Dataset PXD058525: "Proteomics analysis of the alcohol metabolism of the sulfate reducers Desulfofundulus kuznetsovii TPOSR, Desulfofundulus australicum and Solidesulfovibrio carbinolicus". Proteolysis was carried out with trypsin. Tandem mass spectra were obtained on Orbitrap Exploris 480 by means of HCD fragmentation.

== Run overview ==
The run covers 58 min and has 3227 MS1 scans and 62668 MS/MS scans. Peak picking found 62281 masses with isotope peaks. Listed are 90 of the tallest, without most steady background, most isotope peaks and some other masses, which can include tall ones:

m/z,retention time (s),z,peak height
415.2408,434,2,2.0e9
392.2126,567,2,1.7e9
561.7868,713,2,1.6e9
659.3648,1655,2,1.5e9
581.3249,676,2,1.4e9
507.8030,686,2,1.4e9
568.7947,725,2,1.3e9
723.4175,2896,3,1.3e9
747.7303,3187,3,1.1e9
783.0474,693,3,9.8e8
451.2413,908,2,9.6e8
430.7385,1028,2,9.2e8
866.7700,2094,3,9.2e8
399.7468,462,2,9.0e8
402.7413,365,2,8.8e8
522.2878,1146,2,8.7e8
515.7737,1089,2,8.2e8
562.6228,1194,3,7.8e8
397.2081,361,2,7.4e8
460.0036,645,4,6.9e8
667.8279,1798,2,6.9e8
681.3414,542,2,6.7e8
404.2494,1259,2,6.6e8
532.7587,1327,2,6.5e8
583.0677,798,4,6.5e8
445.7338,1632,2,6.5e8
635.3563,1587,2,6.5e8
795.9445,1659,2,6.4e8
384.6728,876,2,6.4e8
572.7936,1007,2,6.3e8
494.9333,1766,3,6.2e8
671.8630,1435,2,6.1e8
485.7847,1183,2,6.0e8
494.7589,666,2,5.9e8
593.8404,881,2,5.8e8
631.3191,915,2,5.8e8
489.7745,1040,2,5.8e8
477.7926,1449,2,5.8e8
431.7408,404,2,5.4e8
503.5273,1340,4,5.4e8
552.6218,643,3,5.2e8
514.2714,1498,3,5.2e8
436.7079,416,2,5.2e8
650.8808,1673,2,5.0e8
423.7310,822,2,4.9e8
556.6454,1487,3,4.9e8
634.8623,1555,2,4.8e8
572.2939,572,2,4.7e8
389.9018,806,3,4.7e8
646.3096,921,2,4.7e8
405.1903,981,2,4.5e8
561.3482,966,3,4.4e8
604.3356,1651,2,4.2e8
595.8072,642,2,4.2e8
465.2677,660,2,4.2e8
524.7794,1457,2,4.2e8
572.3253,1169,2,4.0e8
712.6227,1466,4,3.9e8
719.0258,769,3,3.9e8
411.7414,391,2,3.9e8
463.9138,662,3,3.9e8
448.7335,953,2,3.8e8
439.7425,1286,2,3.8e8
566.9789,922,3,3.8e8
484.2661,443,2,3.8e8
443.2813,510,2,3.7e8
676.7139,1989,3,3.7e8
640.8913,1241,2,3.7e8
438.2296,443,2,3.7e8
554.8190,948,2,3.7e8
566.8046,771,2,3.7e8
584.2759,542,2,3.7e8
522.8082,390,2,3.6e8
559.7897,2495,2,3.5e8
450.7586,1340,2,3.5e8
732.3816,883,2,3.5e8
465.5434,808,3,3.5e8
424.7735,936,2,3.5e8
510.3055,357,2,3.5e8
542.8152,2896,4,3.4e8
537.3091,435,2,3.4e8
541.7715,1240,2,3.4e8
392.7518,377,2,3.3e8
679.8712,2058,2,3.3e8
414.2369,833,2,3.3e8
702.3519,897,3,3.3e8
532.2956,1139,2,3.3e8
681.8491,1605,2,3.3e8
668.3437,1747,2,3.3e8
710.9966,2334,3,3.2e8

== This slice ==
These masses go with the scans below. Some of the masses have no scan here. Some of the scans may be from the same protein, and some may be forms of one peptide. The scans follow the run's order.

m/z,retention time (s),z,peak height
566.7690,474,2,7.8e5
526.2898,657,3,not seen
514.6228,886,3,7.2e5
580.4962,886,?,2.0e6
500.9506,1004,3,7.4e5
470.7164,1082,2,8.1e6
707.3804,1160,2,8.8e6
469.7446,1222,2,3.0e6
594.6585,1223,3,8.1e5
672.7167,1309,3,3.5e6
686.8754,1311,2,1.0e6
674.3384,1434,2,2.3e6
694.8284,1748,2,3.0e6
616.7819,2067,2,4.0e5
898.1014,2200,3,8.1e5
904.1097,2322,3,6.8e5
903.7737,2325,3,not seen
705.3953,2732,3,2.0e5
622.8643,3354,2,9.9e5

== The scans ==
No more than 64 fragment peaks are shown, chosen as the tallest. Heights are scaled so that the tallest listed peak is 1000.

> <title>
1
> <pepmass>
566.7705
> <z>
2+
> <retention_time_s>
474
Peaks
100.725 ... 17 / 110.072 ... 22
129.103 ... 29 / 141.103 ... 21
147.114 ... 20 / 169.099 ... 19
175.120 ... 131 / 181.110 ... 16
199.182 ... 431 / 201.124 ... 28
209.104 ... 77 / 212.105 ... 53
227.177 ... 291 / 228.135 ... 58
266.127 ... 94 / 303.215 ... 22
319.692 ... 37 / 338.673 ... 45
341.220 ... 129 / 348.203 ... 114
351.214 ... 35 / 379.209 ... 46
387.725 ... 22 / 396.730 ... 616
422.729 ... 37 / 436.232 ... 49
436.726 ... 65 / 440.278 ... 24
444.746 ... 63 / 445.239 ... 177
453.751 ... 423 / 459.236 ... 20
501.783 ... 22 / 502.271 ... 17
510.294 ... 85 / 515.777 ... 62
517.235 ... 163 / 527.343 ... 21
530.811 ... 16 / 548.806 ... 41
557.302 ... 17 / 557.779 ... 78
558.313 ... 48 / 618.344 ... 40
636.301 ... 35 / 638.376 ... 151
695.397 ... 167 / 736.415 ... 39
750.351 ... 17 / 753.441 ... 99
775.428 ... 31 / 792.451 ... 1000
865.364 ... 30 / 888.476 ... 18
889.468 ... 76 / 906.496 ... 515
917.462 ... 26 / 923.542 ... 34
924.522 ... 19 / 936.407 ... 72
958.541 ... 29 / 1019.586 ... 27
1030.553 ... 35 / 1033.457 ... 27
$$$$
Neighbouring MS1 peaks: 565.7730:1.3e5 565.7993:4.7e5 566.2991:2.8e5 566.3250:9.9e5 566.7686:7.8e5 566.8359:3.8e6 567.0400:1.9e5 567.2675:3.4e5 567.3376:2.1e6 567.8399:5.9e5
Peptide call: VPADNPNYDK (confidence 0.90)
Fragment assignments:
517.235 y9^2
936.407 y8
636.301 y5
865.364 y7
129.103 y1-H2O
1033.457 y9
147.114 y1
750.351 y6

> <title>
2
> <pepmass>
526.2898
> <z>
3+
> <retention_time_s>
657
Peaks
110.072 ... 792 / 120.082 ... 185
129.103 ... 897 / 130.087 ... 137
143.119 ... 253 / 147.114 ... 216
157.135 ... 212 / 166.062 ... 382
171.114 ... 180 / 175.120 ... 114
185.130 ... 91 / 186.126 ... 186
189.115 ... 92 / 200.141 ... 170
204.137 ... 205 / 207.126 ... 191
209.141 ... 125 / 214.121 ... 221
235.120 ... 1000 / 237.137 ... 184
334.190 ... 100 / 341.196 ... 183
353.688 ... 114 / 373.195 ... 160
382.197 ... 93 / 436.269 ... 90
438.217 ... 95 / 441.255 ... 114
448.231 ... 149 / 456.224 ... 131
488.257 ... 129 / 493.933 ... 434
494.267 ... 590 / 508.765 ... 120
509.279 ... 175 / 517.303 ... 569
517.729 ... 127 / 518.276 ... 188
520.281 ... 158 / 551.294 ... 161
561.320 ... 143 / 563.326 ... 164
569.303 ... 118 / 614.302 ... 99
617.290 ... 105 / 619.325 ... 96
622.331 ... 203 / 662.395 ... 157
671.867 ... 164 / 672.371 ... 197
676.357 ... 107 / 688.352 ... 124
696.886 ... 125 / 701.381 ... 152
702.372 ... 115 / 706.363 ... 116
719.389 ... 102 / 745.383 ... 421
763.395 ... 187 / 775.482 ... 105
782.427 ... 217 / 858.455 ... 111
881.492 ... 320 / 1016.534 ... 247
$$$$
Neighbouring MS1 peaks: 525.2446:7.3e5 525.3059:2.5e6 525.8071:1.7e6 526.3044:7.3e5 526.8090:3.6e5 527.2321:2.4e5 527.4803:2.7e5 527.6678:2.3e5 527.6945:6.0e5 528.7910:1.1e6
Peptide call: no peptide assigned

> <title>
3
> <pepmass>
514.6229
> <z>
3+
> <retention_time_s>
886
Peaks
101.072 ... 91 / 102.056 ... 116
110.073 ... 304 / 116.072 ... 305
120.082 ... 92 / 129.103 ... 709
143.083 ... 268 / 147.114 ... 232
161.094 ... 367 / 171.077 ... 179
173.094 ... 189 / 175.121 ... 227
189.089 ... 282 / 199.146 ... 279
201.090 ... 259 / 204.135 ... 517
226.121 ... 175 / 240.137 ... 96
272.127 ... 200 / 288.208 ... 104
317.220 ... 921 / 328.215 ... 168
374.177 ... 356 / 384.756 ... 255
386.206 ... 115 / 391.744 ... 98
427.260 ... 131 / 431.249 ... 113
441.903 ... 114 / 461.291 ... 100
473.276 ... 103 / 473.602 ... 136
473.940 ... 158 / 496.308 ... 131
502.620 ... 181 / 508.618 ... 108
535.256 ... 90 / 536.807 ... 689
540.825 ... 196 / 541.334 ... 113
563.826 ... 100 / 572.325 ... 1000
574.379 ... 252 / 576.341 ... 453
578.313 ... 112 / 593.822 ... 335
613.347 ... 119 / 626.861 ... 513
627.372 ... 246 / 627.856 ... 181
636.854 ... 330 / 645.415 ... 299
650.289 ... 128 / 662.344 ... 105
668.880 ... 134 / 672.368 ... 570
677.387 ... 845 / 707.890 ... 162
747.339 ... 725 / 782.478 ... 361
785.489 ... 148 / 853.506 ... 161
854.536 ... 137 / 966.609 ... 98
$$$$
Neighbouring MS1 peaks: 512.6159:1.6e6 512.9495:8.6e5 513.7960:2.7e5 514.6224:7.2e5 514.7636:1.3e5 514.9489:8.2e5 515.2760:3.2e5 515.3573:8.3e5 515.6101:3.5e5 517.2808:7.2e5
Peptide call: STTTANLAHALSARK (confidence 0.99)
Fragment assignments:
677.387 y13^2
129.103 y1-H2O
626.861 y12^2
576.341 y11^2
161.094 a2
782.478 y7
110.073 imm. H
645.415 y6
189.089 b2
574.379 y5
147.114 y1
272.127 b3-H2O
540.825 y10^2
171.077 b2-H2O
853.506 y8
668.880 y13-NH3^2
427.260 y8^2
508.618 prec-H2O^3
461.291 y4
391.744 y7^2
966.609 y9

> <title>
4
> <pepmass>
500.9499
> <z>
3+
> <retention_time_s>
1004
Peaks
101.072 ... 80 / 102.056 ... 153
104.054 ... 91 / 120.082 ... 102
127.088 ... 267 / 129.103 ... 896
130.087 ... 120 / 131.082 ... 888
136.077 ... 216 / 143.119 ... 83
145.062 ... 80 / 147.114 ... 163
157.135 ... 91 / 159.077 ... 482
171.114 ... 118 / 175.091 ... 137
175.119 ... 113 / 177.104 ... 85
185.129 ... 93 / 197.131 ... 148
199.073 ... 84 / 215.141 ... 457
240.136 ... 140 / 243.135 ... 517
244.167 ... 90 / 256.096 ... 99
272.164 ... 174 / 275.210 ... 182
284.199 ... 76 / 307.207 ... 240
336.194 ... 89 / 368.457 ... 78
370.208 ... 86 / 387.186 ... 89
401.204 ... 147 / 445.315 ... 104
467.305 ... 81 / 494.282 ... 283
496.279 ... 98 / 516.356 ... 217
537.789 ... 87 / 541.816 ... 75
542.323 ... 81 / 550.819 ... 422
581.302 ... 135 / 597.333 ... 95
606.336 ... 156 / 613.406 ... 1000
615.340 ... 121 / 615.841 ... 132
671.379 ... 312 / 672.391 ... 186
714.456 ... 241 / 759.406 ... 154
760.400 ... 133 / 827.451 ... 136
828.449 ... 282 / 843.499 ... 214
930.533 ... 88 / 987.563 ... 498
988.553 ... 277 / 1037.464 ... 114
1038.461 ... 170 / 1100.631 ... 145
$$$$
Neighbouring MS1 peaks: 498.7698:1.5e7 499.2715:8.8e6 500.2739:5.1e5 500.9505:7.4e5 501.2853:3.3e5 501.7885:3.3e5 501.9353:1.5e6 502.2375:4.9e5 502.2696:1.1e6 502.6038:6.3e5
Peptide call: SALELGSETPAAVKK (confidence 0.99)
Fragment assignments:
613.406 y6
129.103 y1-H2O
131.082 a2
243.135 internal LE
987.563 y10
159.077 b2
215.141 internal LE-CO
550.819 y11^2
494.282 y10^2
714.456 y7
307.207 y6^2
516.356 y5
843.499 y8
275.210 y2
272.164 b3
147.114 y1
606.336 y12-H2O^2
102.056 imm. E
401.204 b4
1100.631 y11
240.136 internal PAA
615.841 y12^2 13C
615.340 y12^2
130.087 y1-NH3
171.114 internal LG
445.315 y4
496.279 b5-H2O
185.129 internal AL
157.135 internal AL-CO
244.167 a3
930.533 y9
143.119 internal LG-CO
145.062 internal GS
541.816 y11-H2O^2

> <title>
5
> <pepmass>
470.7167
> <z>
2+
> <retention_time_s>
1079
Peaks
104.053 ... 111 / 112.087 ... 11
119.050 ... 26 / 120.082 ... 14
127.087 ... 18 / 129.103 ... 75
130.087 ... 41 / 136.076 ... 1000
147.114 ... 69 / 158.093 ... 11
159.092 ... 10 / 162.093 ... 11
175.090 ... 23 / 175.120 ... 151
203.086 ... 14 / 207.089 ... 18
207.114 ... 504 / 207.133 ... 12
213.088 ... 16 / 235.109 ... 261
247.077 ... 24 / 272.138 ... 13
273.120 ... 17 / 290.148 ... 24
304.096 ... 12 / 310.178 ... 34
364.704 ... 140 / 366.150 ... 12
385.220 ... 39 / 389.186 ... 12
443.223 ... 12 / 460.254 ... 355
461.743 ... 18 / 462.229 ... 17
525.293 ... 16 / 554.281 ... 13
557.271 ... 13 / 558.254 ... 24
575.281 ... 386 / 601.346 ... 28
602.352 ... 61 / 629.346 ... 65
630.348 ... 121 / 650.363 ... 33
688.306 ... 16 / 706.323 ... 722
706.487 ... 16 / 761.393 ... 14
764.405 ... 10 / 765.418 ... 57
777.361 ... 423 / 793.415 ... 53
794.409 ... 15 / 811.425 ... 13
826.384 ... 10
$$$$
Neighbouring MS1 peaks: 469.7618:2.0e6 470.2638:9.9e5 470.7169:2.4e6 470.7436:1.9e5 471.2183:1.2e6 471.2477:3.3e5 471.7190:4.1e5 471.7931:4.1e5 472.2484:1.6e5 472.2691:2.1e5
Peptide call: YAMDGLDR (confidence 0.99)
Fragment assignments:
136.076 imm. Y
706.323 y6
207.114 a2
777.361 y7
575.281 y5
460.254 y4
235.109 b2
175.120 y1
104.053 imm. M
385.220 y3-H2O
290.148 y2
247.077 internal MD
558.254 y5-NH3
175.090 internal AM-CO
273.120 y2-NH3
688.306 y6-H2O
203.086 internal AM
272.138 y2-H2O
557.271 y5-H2O
389.186 y7^2
366.150 b3
443.223 y4-NH3
304.096 internal MDG
158.093 y1-NH3
112.087 imm. R-NH3

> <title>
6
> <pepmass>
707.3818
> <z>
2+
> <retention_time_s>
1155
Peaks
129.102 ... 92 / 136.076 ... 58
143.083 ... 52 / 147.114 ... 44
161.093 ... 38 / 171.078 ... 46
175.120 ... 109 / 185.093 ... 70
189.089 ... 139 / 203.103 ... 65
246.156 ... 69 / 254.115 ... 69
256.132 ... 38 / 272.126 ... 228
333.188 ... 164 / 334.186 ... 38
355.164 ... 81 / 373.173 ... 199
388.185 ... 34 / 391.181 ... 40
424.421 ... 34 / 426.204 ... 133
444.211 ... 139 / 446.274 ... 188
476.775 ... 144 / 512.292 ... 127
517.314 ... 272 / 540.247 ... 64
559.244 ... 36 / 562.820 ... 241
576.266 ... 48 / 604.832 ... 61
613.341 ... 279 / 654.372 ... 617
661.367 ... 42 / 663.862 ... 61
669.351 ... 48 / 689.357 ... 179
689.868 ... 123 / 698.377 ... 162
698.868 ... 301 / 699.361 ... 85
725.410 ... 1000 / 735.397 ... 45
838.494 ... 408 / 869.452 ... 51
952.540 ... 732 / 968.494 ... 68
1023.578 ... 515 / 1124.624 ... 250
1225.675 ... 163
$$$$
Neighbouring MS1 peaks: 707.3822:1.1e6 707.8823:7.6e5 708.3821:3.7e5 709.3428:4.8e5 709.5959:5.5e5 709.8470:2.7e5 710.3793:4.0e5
Against scan 3, the neutral mass is about 128.10 Da lighter. The peaks in common include scan 3's b2. Shifted by that mass: that scan's y4 to 333.188 (y3 here), y5 to 446.274 (y4 here), y6 to 517.314 (y5 here), y7 to 654.372 (y6 here), y8 to 725.410 (y7 here).
Peptide call: STTTANLAHALSAR (confidence 0.99)
Fragment assignments:
725.410 y7
952.540 y9
654.372 y6
1023.578 y10
838.494 y8
698.868 prec-NH3^2
613.341 y12^2
517.314 y5
1124.624 y11
562.820 y11^2
272.126 b3-H2O
373.173 b4-H2O
446.274 y4
689.357 b7
333.188 y3
1225.675 y12
698.377 prec-H2O^2
476.775 y9^2
444.211 b5-H2O
189.089 b2
512.292 y10^2
175.120 y1
185.093 internal TT-H2O
246.156 y2
968.494 b10
203.103 internal TT
604.832 y12-NH3^2
663.862 y13^2
576.266 b6
171.078 b2-H2O
391.181 b4
161.093 a2
559.244 b6-NH3
388.185 internal TTAN

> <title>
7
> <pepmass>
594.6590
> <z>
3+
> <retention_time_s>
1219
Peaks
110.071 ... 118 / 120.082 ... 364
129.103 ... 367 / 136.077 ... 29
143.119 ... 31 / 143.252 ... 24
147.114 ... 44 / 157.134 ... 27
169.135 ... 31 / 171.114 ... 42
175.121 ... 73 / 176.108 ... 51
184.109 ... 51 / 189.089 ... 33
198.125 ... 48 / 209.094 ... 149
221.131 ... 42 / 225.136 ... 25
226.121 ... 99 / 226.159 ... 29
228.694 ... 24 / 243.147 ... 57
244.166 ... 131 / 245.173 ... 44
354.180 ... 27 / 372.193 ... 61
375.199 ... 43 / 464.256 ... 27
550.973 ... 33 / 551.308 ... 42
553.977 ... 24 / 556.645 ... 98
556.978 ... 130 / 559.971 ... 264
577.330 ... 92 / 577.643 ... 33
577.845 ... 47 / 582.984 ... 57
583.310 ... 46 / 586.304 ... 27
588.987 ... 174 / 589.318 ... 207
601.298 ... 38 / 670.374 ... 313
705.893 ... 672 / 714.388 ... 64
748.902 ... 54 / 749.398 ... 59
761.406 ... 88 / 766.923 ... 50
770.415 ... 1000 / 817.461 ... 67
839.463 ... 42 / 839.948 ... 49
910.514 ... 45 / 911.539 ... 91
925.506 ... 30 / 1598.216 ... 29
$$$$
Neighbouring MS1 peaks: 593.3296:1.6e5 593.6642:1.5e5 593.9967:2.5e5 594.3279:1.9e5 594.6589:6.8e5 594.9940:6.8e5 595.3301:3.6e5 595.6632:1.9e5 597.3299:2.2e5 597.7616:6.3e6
Peptide call: NKEAGELLGRIPEAER (confidence 0.99)
Fragment assignments:
770.415 y14^2
705.893 y13^2
670.374 y12^2
589.318 prec-NH3^3 13C
588.987 prec-NH3^3
556.978 y15^3 13C
226.121 b2-NH3
556.645 y15^3
761.406 y14-H2O^2
175.121 y1
714.388 y6
372.193 b3
243.147 b2
375.199 y3
171.114 internal LG
601.298 y5
143.119 internal LG-CO
354.180 b3-H2O
464.256 y8^2
225.136 b2-H2O

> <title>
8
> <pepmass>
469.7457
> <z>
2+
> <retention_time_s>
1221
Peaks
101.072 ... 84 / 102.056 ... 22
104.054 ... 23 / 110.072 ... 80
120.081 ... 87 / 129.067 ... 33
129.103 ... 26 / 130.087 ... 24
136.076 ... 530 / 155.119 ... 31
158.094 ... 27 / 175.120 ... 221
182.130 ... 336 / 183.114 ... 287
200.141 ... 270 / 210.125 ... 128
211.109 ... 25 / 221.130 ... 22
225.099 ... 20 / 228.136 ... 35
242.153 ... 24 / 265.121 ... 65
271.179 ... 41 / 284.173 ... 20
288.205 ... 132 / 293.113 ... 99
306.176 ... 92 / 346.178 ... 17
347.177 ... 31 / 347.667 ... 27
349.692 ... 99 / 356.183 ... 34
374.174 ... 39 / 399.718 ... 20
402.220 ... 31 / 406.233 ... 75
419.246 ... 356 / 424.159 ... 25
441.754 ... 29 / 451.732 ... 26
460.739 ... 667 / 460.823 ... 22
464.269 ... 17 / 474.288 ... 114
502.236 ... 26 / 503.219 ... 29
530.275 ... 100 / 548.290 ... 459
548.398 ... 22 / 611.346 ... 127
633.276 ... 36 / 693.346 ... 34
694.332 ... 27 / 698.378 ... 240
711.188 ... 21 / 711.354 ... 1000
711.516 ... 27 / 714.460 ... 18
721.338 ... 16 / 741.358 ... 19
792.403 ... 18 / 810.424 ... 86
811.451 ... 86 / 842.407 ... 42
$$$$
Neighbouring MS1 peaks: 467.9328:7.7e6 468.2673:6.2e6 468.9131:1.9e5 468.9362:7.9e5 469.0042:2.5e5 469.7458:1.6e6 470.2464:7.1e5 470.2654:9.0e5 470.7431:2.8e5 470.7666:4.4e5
Peptide call: QVYEMLR (confidence 0.99)
Fragment assignments:
711.354 y5
460.739 prec-H2O^2
136.076 imm. Y
548.290 y4
419.246 y3
200.141 a2
175.120 y1
288.205 y2
210.125 b2-H2O
530.275 y4-H2O
293.113 internal YE
810.424 y6
101.072 a1
265.121 internal YE-CO
271.179 y2-NH3
374.174 b3-NH3
633.276 b5-H2O
228.136 b2
693.346 y5-H2O
356.183 y5^2
347.177 y5-H2O^2
402.220 y3-NH3
503.219 b4-NH3
347.667 y5-NH3^2
158.094 y1-NH3
694.332 y5-NH3
502.236 b4-H2O
211.109 b2-NH3
424.159 internal YEM
104.054 imm. M
102.056 imm. E
Probable second peptide in the scan: GALSHWIR, 2+, precursor 470.27. Ions: b2 129.067, b3 242.153, y3 474.288, y4 611.346, y5 698.378

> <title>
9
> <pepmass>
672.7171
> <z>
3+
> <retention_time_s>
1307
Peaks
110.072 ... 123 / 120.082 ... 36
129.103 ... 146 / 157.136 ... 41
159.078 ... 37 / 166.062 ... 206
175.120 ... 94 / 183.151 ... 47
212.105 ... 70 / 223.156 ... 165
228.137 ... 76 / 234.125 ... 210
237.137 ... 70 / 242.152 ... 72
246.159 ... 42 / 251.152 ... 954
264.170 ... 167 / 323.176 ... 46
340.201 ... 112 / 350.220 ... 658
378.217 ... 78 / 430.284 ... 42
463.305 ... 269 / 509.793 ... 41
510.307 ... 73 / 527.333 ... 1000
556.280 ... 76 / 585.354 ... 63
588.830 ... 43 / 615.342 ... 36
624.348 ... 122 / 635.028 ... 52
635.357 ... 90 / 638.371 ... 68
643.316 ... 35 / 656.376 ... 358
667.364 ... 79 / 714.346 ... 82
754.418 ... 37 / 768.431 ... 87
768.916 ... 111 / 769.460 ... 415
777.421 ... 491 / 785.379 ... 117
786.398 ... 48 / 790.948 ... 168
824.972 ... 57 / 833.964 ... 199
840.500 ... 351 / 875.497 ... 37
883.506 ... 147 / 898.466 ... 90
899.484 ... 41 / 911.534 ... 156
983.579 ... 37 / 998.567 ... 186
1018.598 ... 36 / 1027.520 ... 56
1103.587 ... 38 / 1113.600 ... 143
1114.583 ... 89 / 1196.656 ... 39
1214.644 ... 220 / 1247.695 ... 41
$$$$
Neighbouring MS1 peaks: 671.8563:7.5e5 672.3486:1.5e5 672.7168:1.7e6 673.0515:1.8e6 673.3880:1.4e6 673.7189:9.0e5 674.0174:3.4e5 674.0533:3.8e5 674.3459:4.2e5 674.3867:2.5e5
Peptide call: LHVLPNKTDSAALEPALAR (confidence 0.99)
Fragment assignments:
527.333 y5
251.152 b2
350.220 b3
777.421 y15^2
769.460 y7
656.376 y6
840.500 y8
463.305 b4
1214.644 y12
833.964 y16^2
998.567 y10
264.170 y5^2
223.156 a2
911.534 y9
883.506 y17^2
1113.600 y11
110.072 imm. H
624.348 b12^2
340.201 internal PNK
768.916 y15-NH3^2
175.120 y1
510.307 y5-NH3
212.105 internal PN
237.137 internal HV
638.371 y6-H2O
588.830 b11^2
430.284 y4
246.159 y2
509.793 b9^2
1247.695 b12
159.078 internal SA
615.342 b12-H2O^2

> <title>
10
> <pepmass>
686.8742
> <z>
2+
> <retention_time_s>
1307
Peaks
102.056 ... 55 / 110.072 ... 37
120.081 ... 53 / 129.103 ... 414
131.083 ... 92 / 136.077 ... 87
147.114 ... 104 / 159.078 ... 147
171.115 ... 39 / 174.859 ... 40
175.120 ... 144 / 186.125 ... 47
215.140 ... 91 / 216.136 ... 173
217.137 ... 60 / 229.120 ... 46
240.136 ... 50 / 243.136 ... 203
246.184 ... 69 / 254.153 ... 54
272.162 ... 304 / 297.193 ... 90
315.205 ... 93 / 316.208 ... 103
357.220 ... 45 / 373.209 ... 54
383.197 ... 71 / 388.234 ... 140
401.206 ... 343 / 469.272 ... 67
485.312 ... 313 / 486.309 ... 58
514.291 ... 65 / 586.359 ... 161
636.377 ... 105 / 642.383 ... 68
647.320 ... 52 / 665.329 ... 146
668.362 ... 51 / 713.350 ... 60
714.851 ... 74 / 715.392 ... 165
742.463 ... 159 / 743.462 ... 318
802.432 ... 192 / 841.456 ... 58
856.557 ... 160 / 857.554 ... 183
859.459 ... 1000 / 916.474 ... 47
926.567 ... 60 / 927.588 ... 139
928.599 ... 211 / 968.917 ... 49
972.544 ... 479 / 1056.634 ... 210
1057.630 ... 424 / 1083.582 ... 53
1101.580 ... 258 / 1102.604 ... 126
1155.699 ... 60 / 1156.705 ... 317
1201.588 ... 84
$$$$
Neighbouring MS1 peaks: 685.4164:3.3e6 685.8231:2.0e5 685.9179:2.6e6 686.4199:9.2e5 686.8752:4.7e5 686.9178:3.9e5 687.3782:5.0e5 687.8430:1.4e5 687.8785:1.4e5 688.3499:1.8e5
Compared with scan 4, the neutral mass is about 128.09 Da lighter. Recurring here: that scan's b2, b3, b4 and y1. Moved by the same mass: scan 4's y6 to 485.312 (y5 here), y7 to 586.359 (y6 here), y9 to 802.432 (y8 here), y10 to 859.459 (y9 here), y11 to 972.544 (y10 here).
Peptide call: SALELGSETPAAVK (confidence 0.99)
Fragment assignments:
859.459 y9
972.544 y10
129.103 y1-H2O
401.206 b4
485.312 y5
272.162 b3
1101.580 y11
243.136 internal LE
802.432 y8
586.359 y6
159.078 b2
147.114 y1
131.083 a2
215.140 internal LE-CO
383.197 b4-H2O
246.184 y2
514.291 b5
102.056 imm. E
254.153 b3-H2O
373.209 a4
1083.582 y11-H2O
240.136 internal PAA
171.115 internal LG

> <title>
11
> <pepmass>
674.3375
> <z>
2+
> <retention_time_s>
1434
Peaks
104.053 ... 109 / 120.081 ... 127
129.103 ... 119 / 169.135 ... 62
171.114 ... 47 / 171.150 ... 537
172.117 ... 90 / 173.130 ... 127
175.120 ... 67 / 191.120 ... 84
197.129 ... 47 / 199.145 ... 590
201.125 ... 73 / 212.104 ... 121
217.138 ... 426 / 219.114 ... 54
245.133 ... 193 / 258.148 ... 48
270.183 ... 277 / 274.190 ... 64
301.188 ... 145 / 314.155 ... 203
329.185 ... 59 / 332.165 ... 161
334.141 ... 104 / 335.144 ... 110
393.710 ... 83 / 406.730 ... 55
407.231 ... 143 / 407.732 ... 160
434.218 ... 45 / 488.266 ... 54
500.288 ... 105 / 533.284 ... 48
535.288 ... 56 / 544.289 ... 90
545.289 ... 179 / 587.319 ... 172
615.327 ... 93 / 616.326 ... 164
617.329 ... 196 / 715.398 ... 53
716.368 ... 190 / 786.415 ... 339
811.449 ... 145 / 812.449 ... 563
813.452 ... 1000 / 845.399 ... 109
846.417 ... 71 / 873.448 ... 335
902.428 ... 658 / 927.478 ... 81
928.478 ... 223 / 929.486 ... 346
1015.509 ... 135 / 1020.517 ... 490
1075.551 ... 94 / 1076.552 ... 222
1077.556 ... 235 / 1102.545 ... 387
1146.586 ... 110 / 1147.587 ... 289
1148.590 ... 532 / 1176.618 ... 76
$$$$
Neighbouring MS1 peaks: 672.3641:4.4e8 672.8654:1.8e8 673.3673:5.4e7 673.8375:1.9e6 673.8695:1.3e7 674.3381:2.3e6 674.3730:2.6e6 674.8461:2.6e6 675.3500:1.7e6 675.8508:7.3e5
Peptide call: MLSLGEESPEVR via the M+1 peak (confidence 0.99)
Fragment assignments:
902.428 y8
217.138 a2
1102.545 y10
314.155 b3-H2O
245.133 b2
716.368 y6
587.319 y5
332.165 b3
1015.509 y9
104.053 imm. M
845.399 y7
500.288 y4
175.120 y1
274.190 y2
258.148 internal SLG

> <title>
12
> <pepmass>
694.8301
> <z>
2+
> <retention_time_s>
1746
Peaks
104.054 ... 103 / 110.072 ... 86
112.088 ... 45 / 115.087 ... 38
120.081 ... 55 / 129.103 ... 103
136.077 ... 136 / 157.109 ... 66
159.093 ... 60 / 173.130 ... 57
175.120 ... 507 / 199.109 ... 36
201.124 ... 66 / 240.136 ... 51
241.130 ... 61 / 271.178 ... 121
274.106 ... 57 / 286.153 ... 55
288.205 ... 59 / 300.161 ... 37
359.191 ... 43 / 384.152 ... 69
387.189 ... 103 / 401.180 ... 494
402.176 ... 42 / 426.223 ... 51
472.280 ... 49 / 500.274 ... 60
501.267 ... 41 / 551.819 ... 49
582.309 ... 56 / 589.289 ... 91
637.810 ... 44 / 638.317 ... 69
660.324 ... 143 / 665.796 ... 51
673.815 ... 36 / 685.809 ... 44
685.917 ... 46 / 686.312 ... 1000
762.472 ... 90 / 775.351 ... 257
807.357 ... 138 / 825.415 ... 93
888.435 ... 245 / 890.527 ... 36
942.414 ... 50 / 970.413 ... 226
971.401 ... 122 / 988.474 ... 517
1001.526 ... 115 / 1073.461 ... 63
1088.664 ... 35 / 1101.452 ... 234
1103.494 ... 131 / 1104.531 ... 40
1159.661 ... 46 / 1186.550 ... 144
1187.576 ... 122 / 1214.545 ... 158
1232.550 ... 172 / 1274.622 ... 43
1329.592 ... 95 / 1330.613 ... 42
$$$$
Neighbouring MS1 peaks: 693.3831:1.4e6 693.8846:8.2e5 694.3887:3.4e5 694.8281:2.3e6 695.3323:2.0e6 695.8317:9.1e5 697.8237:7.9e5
Peptide call: REDYGWYMLR (confidence 0.99)
Fragment assignments:
686.312 prec-NH3^2
988.474 y7
175.120 y1
401.180 b3
1101.452 b8
970.413 b7
1232.550 y9
1214.545 b9
1186.550 a9
807.357 b6
136.077 imm. Y
271.178 y2-NH3
104.054 imm. M
825.415 y6
384.152 b3-NH3
157.109 y1-H2O
1073.461 a8
159.093 imm. W
288.205 y2
582.309 y4
286.153 b2
942.414 a7
112.088 imm. R-NH3

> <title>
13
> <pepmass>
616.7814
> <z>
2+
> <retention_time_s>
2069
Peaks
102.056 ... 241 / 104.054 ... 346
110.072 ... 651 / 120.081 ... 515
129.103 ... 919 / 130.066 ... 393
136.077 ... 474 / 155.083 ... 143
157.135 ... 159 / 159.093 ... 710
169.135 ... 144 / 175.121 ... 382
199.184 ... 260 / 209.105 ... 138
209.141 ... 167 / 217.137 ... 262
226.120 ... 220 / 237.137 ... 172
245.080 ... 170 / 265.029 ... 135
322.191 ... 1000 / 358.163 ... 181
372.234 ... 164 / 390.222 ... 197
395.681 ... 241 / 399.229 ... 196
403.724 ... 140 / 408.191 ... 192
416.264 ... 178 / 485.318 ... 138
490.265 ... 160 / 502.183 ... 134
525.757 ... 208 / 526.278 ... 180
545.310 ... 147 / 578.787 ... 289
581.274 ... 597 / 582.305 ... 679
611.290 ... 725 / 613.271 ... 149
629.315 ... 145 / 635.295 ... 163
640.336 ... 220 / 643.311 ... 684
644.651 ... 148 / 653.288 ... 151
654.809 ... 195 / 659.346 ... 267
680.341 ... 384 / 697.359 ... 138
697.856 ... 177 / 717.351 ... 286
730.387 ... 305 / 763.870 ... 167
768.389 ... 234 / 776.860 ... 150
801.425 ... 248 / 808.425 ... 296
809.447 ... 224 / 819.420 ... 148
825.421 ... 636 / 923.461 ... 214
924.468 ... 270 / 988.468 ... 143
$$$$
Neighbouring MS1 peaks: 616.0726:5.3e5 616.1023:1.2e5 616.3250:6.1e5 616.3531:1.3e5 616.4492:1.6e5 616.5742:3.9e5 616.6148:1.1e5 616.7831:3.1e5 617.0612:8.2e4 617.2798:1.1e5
Compared with scan 12, this peptide measures about 156.10 Da lighter. Shared peaks include scan 12's y1, y4, y6 and y7. Moved by the same mass: that scan's b3 to 245.080 (b2 here).
Peptide call: EDYGWYMLR (confidence 0.90)
Fragment assignments:
159.093 imm. W
582.305 y4
825.421 y6
136.077 imm. Y
175.121 y1
104.054 imm. M
102.056 a1
768.389 y5
245.080 b2
988.468 y7
Probable second peptide in the scan: AHHFGHQLVEEFMVAANEAVAR, 4+, precursor 616.56. Ions: b2 209.105, y4 416.264, y5 545.310, y7 730.387, y8 801.425

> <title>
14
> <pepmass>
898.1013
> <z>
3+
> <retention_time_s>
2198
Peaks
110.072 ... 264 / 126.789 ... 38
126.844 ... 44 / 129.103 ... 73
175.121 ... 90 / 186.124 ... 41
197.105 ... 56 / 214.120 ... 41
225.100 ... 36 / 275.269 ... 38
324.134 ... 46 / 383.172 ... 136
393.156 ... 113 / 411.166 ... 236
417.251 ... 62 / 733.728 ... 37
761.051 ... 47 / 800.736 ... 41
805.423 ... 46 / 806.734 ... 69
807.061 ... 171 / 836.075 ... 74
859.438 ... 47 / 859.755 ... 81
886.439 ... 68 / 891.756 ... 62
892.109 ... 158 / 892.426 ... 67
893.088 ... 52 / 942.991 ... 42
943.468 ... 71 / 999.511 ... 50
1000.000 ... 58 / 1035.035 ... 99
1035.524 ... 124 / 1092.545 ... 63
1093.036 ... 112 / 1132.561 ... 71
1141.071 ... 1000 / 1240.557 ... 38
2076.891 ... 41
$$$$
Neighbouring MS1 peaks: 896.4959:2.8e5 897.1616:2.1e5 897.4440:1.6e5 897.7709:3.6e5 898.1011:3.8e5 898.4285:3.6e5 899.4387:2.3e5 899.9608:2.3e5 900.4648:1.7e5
Peptide call: DASHPDALNYLGYSLAEEGRDLER via the M+1 peak (confidence 0.90)
Fragment assignments:
1141.071 y20^2
110.072 imm. H
411.166 b4
383.172 a4
393.156 b4-H2O
1035.035 y18^2
175.121 y1
1132.561 y20-NH3^2
806.734 y21^3
1092.545 y19^2
417.251 y3
197.105 internal SH-CO
999.511 y17^2
225.100 internal SH

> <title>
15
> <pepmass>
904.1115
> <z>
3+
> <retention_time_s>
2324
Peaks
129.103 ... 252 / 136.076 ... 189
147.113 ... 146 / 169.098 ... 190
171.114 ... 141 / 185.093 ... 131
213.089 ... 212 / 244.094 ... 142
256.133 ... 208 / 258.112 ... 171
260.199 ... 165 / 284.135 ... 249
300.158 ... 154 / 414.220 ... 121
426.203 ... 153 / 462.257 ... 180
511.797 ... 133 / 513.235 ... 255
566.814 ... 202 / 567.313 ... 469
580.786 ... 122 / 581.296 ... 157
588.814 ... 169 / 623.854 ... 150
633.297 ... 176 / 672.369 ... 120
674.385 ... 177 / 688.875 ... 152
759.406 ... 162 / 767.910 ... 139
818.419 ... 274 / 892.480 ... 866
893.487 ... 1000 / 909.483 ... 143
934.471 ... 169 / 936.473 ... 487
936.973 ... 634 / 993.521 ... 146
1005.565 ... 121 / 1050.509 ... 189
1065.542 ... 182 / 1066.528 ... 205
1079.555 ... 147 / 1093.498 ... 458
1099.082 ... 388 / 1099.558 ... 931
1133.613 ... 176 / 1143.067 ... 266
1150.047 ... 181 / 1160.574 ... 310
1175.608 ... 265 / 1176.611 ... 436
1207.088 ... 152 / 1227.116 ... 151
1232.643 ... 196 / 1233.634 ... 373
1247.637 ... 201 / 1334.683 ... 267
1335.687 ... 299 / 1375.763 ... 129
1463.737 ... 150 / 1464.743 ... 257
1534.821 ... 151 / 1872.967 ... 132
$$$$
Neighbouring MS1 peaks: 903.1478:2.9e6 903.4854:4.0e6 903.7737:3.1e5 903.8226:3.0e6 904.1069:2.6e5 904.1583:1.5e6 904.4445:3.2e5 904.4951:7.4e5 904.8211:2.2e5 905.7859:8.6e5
Peptide call: AADPASPDLPFYDAVLTYEGEKN[Deamidated]PK via the M+1 peak (confidence 0.50) or AADPASPDLPFYDAVLTYEGEKNPK via the M+2 peak (confidence 0.15)
Fragment assignments (best match):
936.973 y16^2 13C
936.473 y16^2
1464.743 y13
513.235 b6
129.103 y1-H2O
1066.528 y9
136.076 imm. Y
1050.509 y18^2
258.112 b3
581.296 y10-H2O^2
300.158 y5-NH3^2
426.203 b5
147.113 y1

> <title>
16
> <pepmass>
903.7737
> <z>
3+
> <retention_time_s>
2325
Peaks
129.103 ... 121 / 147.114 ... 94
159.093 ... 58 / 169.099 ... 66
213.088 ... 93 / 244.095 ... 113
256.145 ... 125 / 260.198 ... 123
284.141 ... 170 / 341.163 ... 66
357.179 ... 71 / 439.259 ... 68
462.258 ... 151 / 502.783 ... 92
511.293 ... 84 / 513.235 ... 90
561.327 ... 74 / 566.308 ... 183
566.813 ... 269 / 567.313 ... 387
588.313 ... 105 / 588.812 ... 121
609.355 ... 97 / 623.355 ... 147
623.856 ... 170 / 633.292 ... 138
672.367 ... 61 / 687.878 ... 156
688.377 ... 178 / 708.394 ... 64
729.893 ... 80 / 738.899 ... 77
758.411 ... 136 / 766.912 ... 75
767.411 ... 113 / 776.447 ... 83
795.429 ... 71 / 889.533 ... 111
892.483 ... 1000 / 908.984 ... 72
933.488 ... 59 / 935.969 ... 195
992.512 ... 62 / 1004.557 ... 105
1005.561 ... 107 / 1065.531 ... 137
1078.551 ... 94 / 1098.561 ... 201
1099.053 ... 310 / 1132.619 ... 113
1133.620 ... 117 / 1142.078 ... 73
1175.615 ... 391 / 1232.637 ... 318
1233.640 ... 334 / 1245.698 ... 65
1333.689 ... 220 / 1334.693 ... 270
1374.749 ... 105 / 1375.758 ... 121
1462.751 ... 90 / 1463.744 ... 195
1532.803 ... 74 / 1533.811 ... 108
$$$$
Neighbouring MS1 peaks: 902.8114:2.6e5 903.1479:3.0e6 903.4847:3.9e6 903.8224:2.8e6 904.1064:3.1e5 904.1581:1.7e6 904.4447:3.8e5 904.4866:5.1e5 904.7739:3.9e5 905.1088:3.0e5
Peptide call: AADPASPDLPFYDAVLTYEGEKNPK via the M+1 peak (confidence 0.90)
Fragment assignments:
1098.561 y19^2
935.969 y16^2
1463.744 y13
1065.531 y9
129.103 y1-H2O
147.114 y1
513.235 b6
1142.078 y20^2
992.512 y17^2
672.367 y6

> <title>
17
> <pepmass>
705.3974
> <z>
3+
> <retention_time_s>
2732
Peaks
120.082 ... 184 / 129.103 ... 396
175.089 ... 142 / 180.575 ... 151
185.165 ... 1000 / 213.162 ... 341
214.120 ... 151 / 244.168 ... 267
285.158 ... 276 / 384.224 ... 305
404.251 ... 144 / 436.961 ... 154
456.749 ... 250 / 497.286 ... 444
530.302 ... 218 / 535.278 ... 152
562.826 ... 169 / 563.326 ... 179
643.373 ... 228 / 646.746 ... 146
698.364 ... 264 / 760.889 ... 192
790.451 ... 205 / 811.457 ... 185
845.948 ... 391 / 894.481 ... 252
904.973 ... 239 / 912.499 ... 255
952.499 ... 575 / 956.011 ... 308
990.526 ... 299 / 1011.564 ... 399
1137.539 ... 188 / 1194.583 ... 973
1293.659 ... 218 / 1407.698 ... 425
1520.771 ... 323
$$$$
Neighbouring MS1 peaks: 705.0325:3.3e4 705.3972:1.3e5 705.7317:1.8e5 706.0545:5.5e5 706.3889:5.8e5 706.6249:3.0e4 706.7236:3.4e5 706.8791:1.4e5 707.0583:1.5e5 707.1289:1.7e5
Peptide call: RLNDQAITVLEAFLASQPK (confidence 0.99)
Fragment assignments:
497.286 b9-H2O^2
1011.564 b9
129.103 y1-H2O
990.526 y9
244.168 y2
698.364 b6
912.499 b8
894.481 b8-H2O
456.749 b8^2
643.373 y6
530.302 y5
790.451 y7
811.457 b7
120.082 imm. F
563.326 b10^2 13C
562.826 b10^2

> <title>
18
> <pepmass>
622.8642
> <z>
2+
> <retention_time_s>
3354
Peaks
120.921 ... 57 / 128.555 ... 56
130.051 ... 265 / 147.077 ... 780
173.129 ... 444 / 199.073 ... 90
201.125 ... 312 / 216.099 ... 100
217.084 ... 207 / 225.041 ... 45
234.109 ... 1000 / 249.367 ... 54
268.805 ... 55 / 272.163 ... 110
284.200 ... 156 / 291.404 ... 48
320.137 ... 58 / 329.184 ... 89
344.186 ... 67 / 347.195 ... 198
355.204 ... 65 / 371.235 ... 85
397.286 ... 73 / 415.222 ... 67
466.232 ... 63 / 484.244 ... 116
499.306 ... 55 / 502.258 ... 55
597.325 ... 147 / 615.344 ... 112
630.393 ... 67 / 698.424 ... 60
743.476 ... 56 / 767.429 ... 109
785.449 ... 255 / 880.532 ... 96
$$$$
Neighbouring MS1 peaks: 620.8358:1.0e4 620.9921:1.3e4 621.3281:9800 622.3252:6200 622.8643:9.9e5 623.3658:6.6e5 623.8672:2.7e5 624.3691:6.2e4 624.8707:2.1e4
Peptide call: SLATELLGILSQ (confidence 0.99)
Fragment assignments:
234.109 y2
147.077 y1
173.129 a2
201.125 b2
130.051 y1-NH3
785.449 b8
217.084 y2-NH3
347.195 y3
284.200 internal LLG
597.325 b6-H2O
484.244 b5-H2O
615.344 b6
272.163 b3
767.429 b8-H2O
216.099 y2-H2O
880.532 b9-H2O
329.184 y3-H2O
371.235 internal GILS
397.286 internal LLGI
415.222 internal LATE
344.186 internal TEL
630.393 y6
355.204 b4-H2O
743.476 y7
502.258 b5

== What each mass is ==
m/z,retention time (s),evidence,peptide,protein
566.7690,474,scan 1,VPADNPNYDK,Pilus assembly protein PilF (A0A4P6HQ97)
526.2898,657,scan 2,not assigned,-
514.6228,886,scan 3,STTTANLAHALSARK,ParA family protein (A0A4P6HVL2)
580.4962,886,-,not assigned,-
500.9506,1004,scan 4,SALELGSETPAAVKK,Pilus assembly protein PilF (A0A4P6HQ97)
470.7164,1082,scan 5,YAMDGLDR,ParA family protein (A0A4P6HVL2)
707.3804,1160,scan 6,STTTANLAHALSAR,ParA family protein (A0A4P6HVL2)
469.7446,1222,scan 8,QVYEMLR,Pilus assembly protein PilF (A0A4P6HQ97)
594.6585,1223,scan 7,NKEAGELLGRIPEAER,Pilus assembly protein PilF (A0A4P6HQ97)
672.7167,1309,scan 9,LHVLPNKTDSAALEPALAR,ParA family protein (A0A4P6HVL2)
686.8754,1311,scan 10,SALELGSETPAAVK,Pilus assembly protein PilF (A0A4P6HQ97)
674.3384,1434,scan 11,MLSLGEESPEVR via the M+1 peak,Pilus assembly protein PilF (A0A4P6HQ97)
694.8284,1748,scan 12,REDYGWYMLR,ParA family protein (A0A4P6HVL2)
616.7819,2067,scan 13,EDYGWYMLR,ParA family protein (A0A4P6HVL2)
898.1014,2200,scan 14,DASHPDALNYLGYSLAEEGRDLER via the M+1 peak,Pilus assembly protein PilF (A0A4P6HQ97)
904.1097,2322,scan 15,AADPASPDLPFYDAVLTYEGEKN[Deamidated]PK via the M+1 peak (uncertain),"Pilus assembly protein PilF (A0A4P6HQ97), if the peptide is right"
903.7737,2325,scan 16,AADPASPDLPFYDAVLTYEGEKNPK via the M+1 peak,Pilus assembly protein PilF (A0A4P6HQ97)
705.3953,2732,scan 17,RLNDQAITVLEAFLASQPK,Pilus assembly protein PilF (A0A4P6HQ97)
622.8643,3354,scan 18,SLATELLGILSQ,ParA family protein (A0A4P6HVL2)

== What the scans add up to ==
- Scans 1, 4, 7, 8, 10, 11, 14, 16 and 17: 9 peptides of Pilus assembly protein PilF (C3Y92_10110, A0A4P6HQ97, Solidesulfovibrio carbinolicus). These scans cover residues 132-150, 168-183, 245-256, 304-335, 344-353, 450-473 and 548-562 of its 567 residues. Scan 15 may belong here too.
- Scans 3, 5, 6, 9, 12, 13 and 18: 7 peptides of ParA family protein (C3Y92_19945, A0A4P6HVL2, Solidesulfovibrio carbinolicus). These scans cover residues 17-31, 83-111, 157-164 and 250-261 of its 261 residues.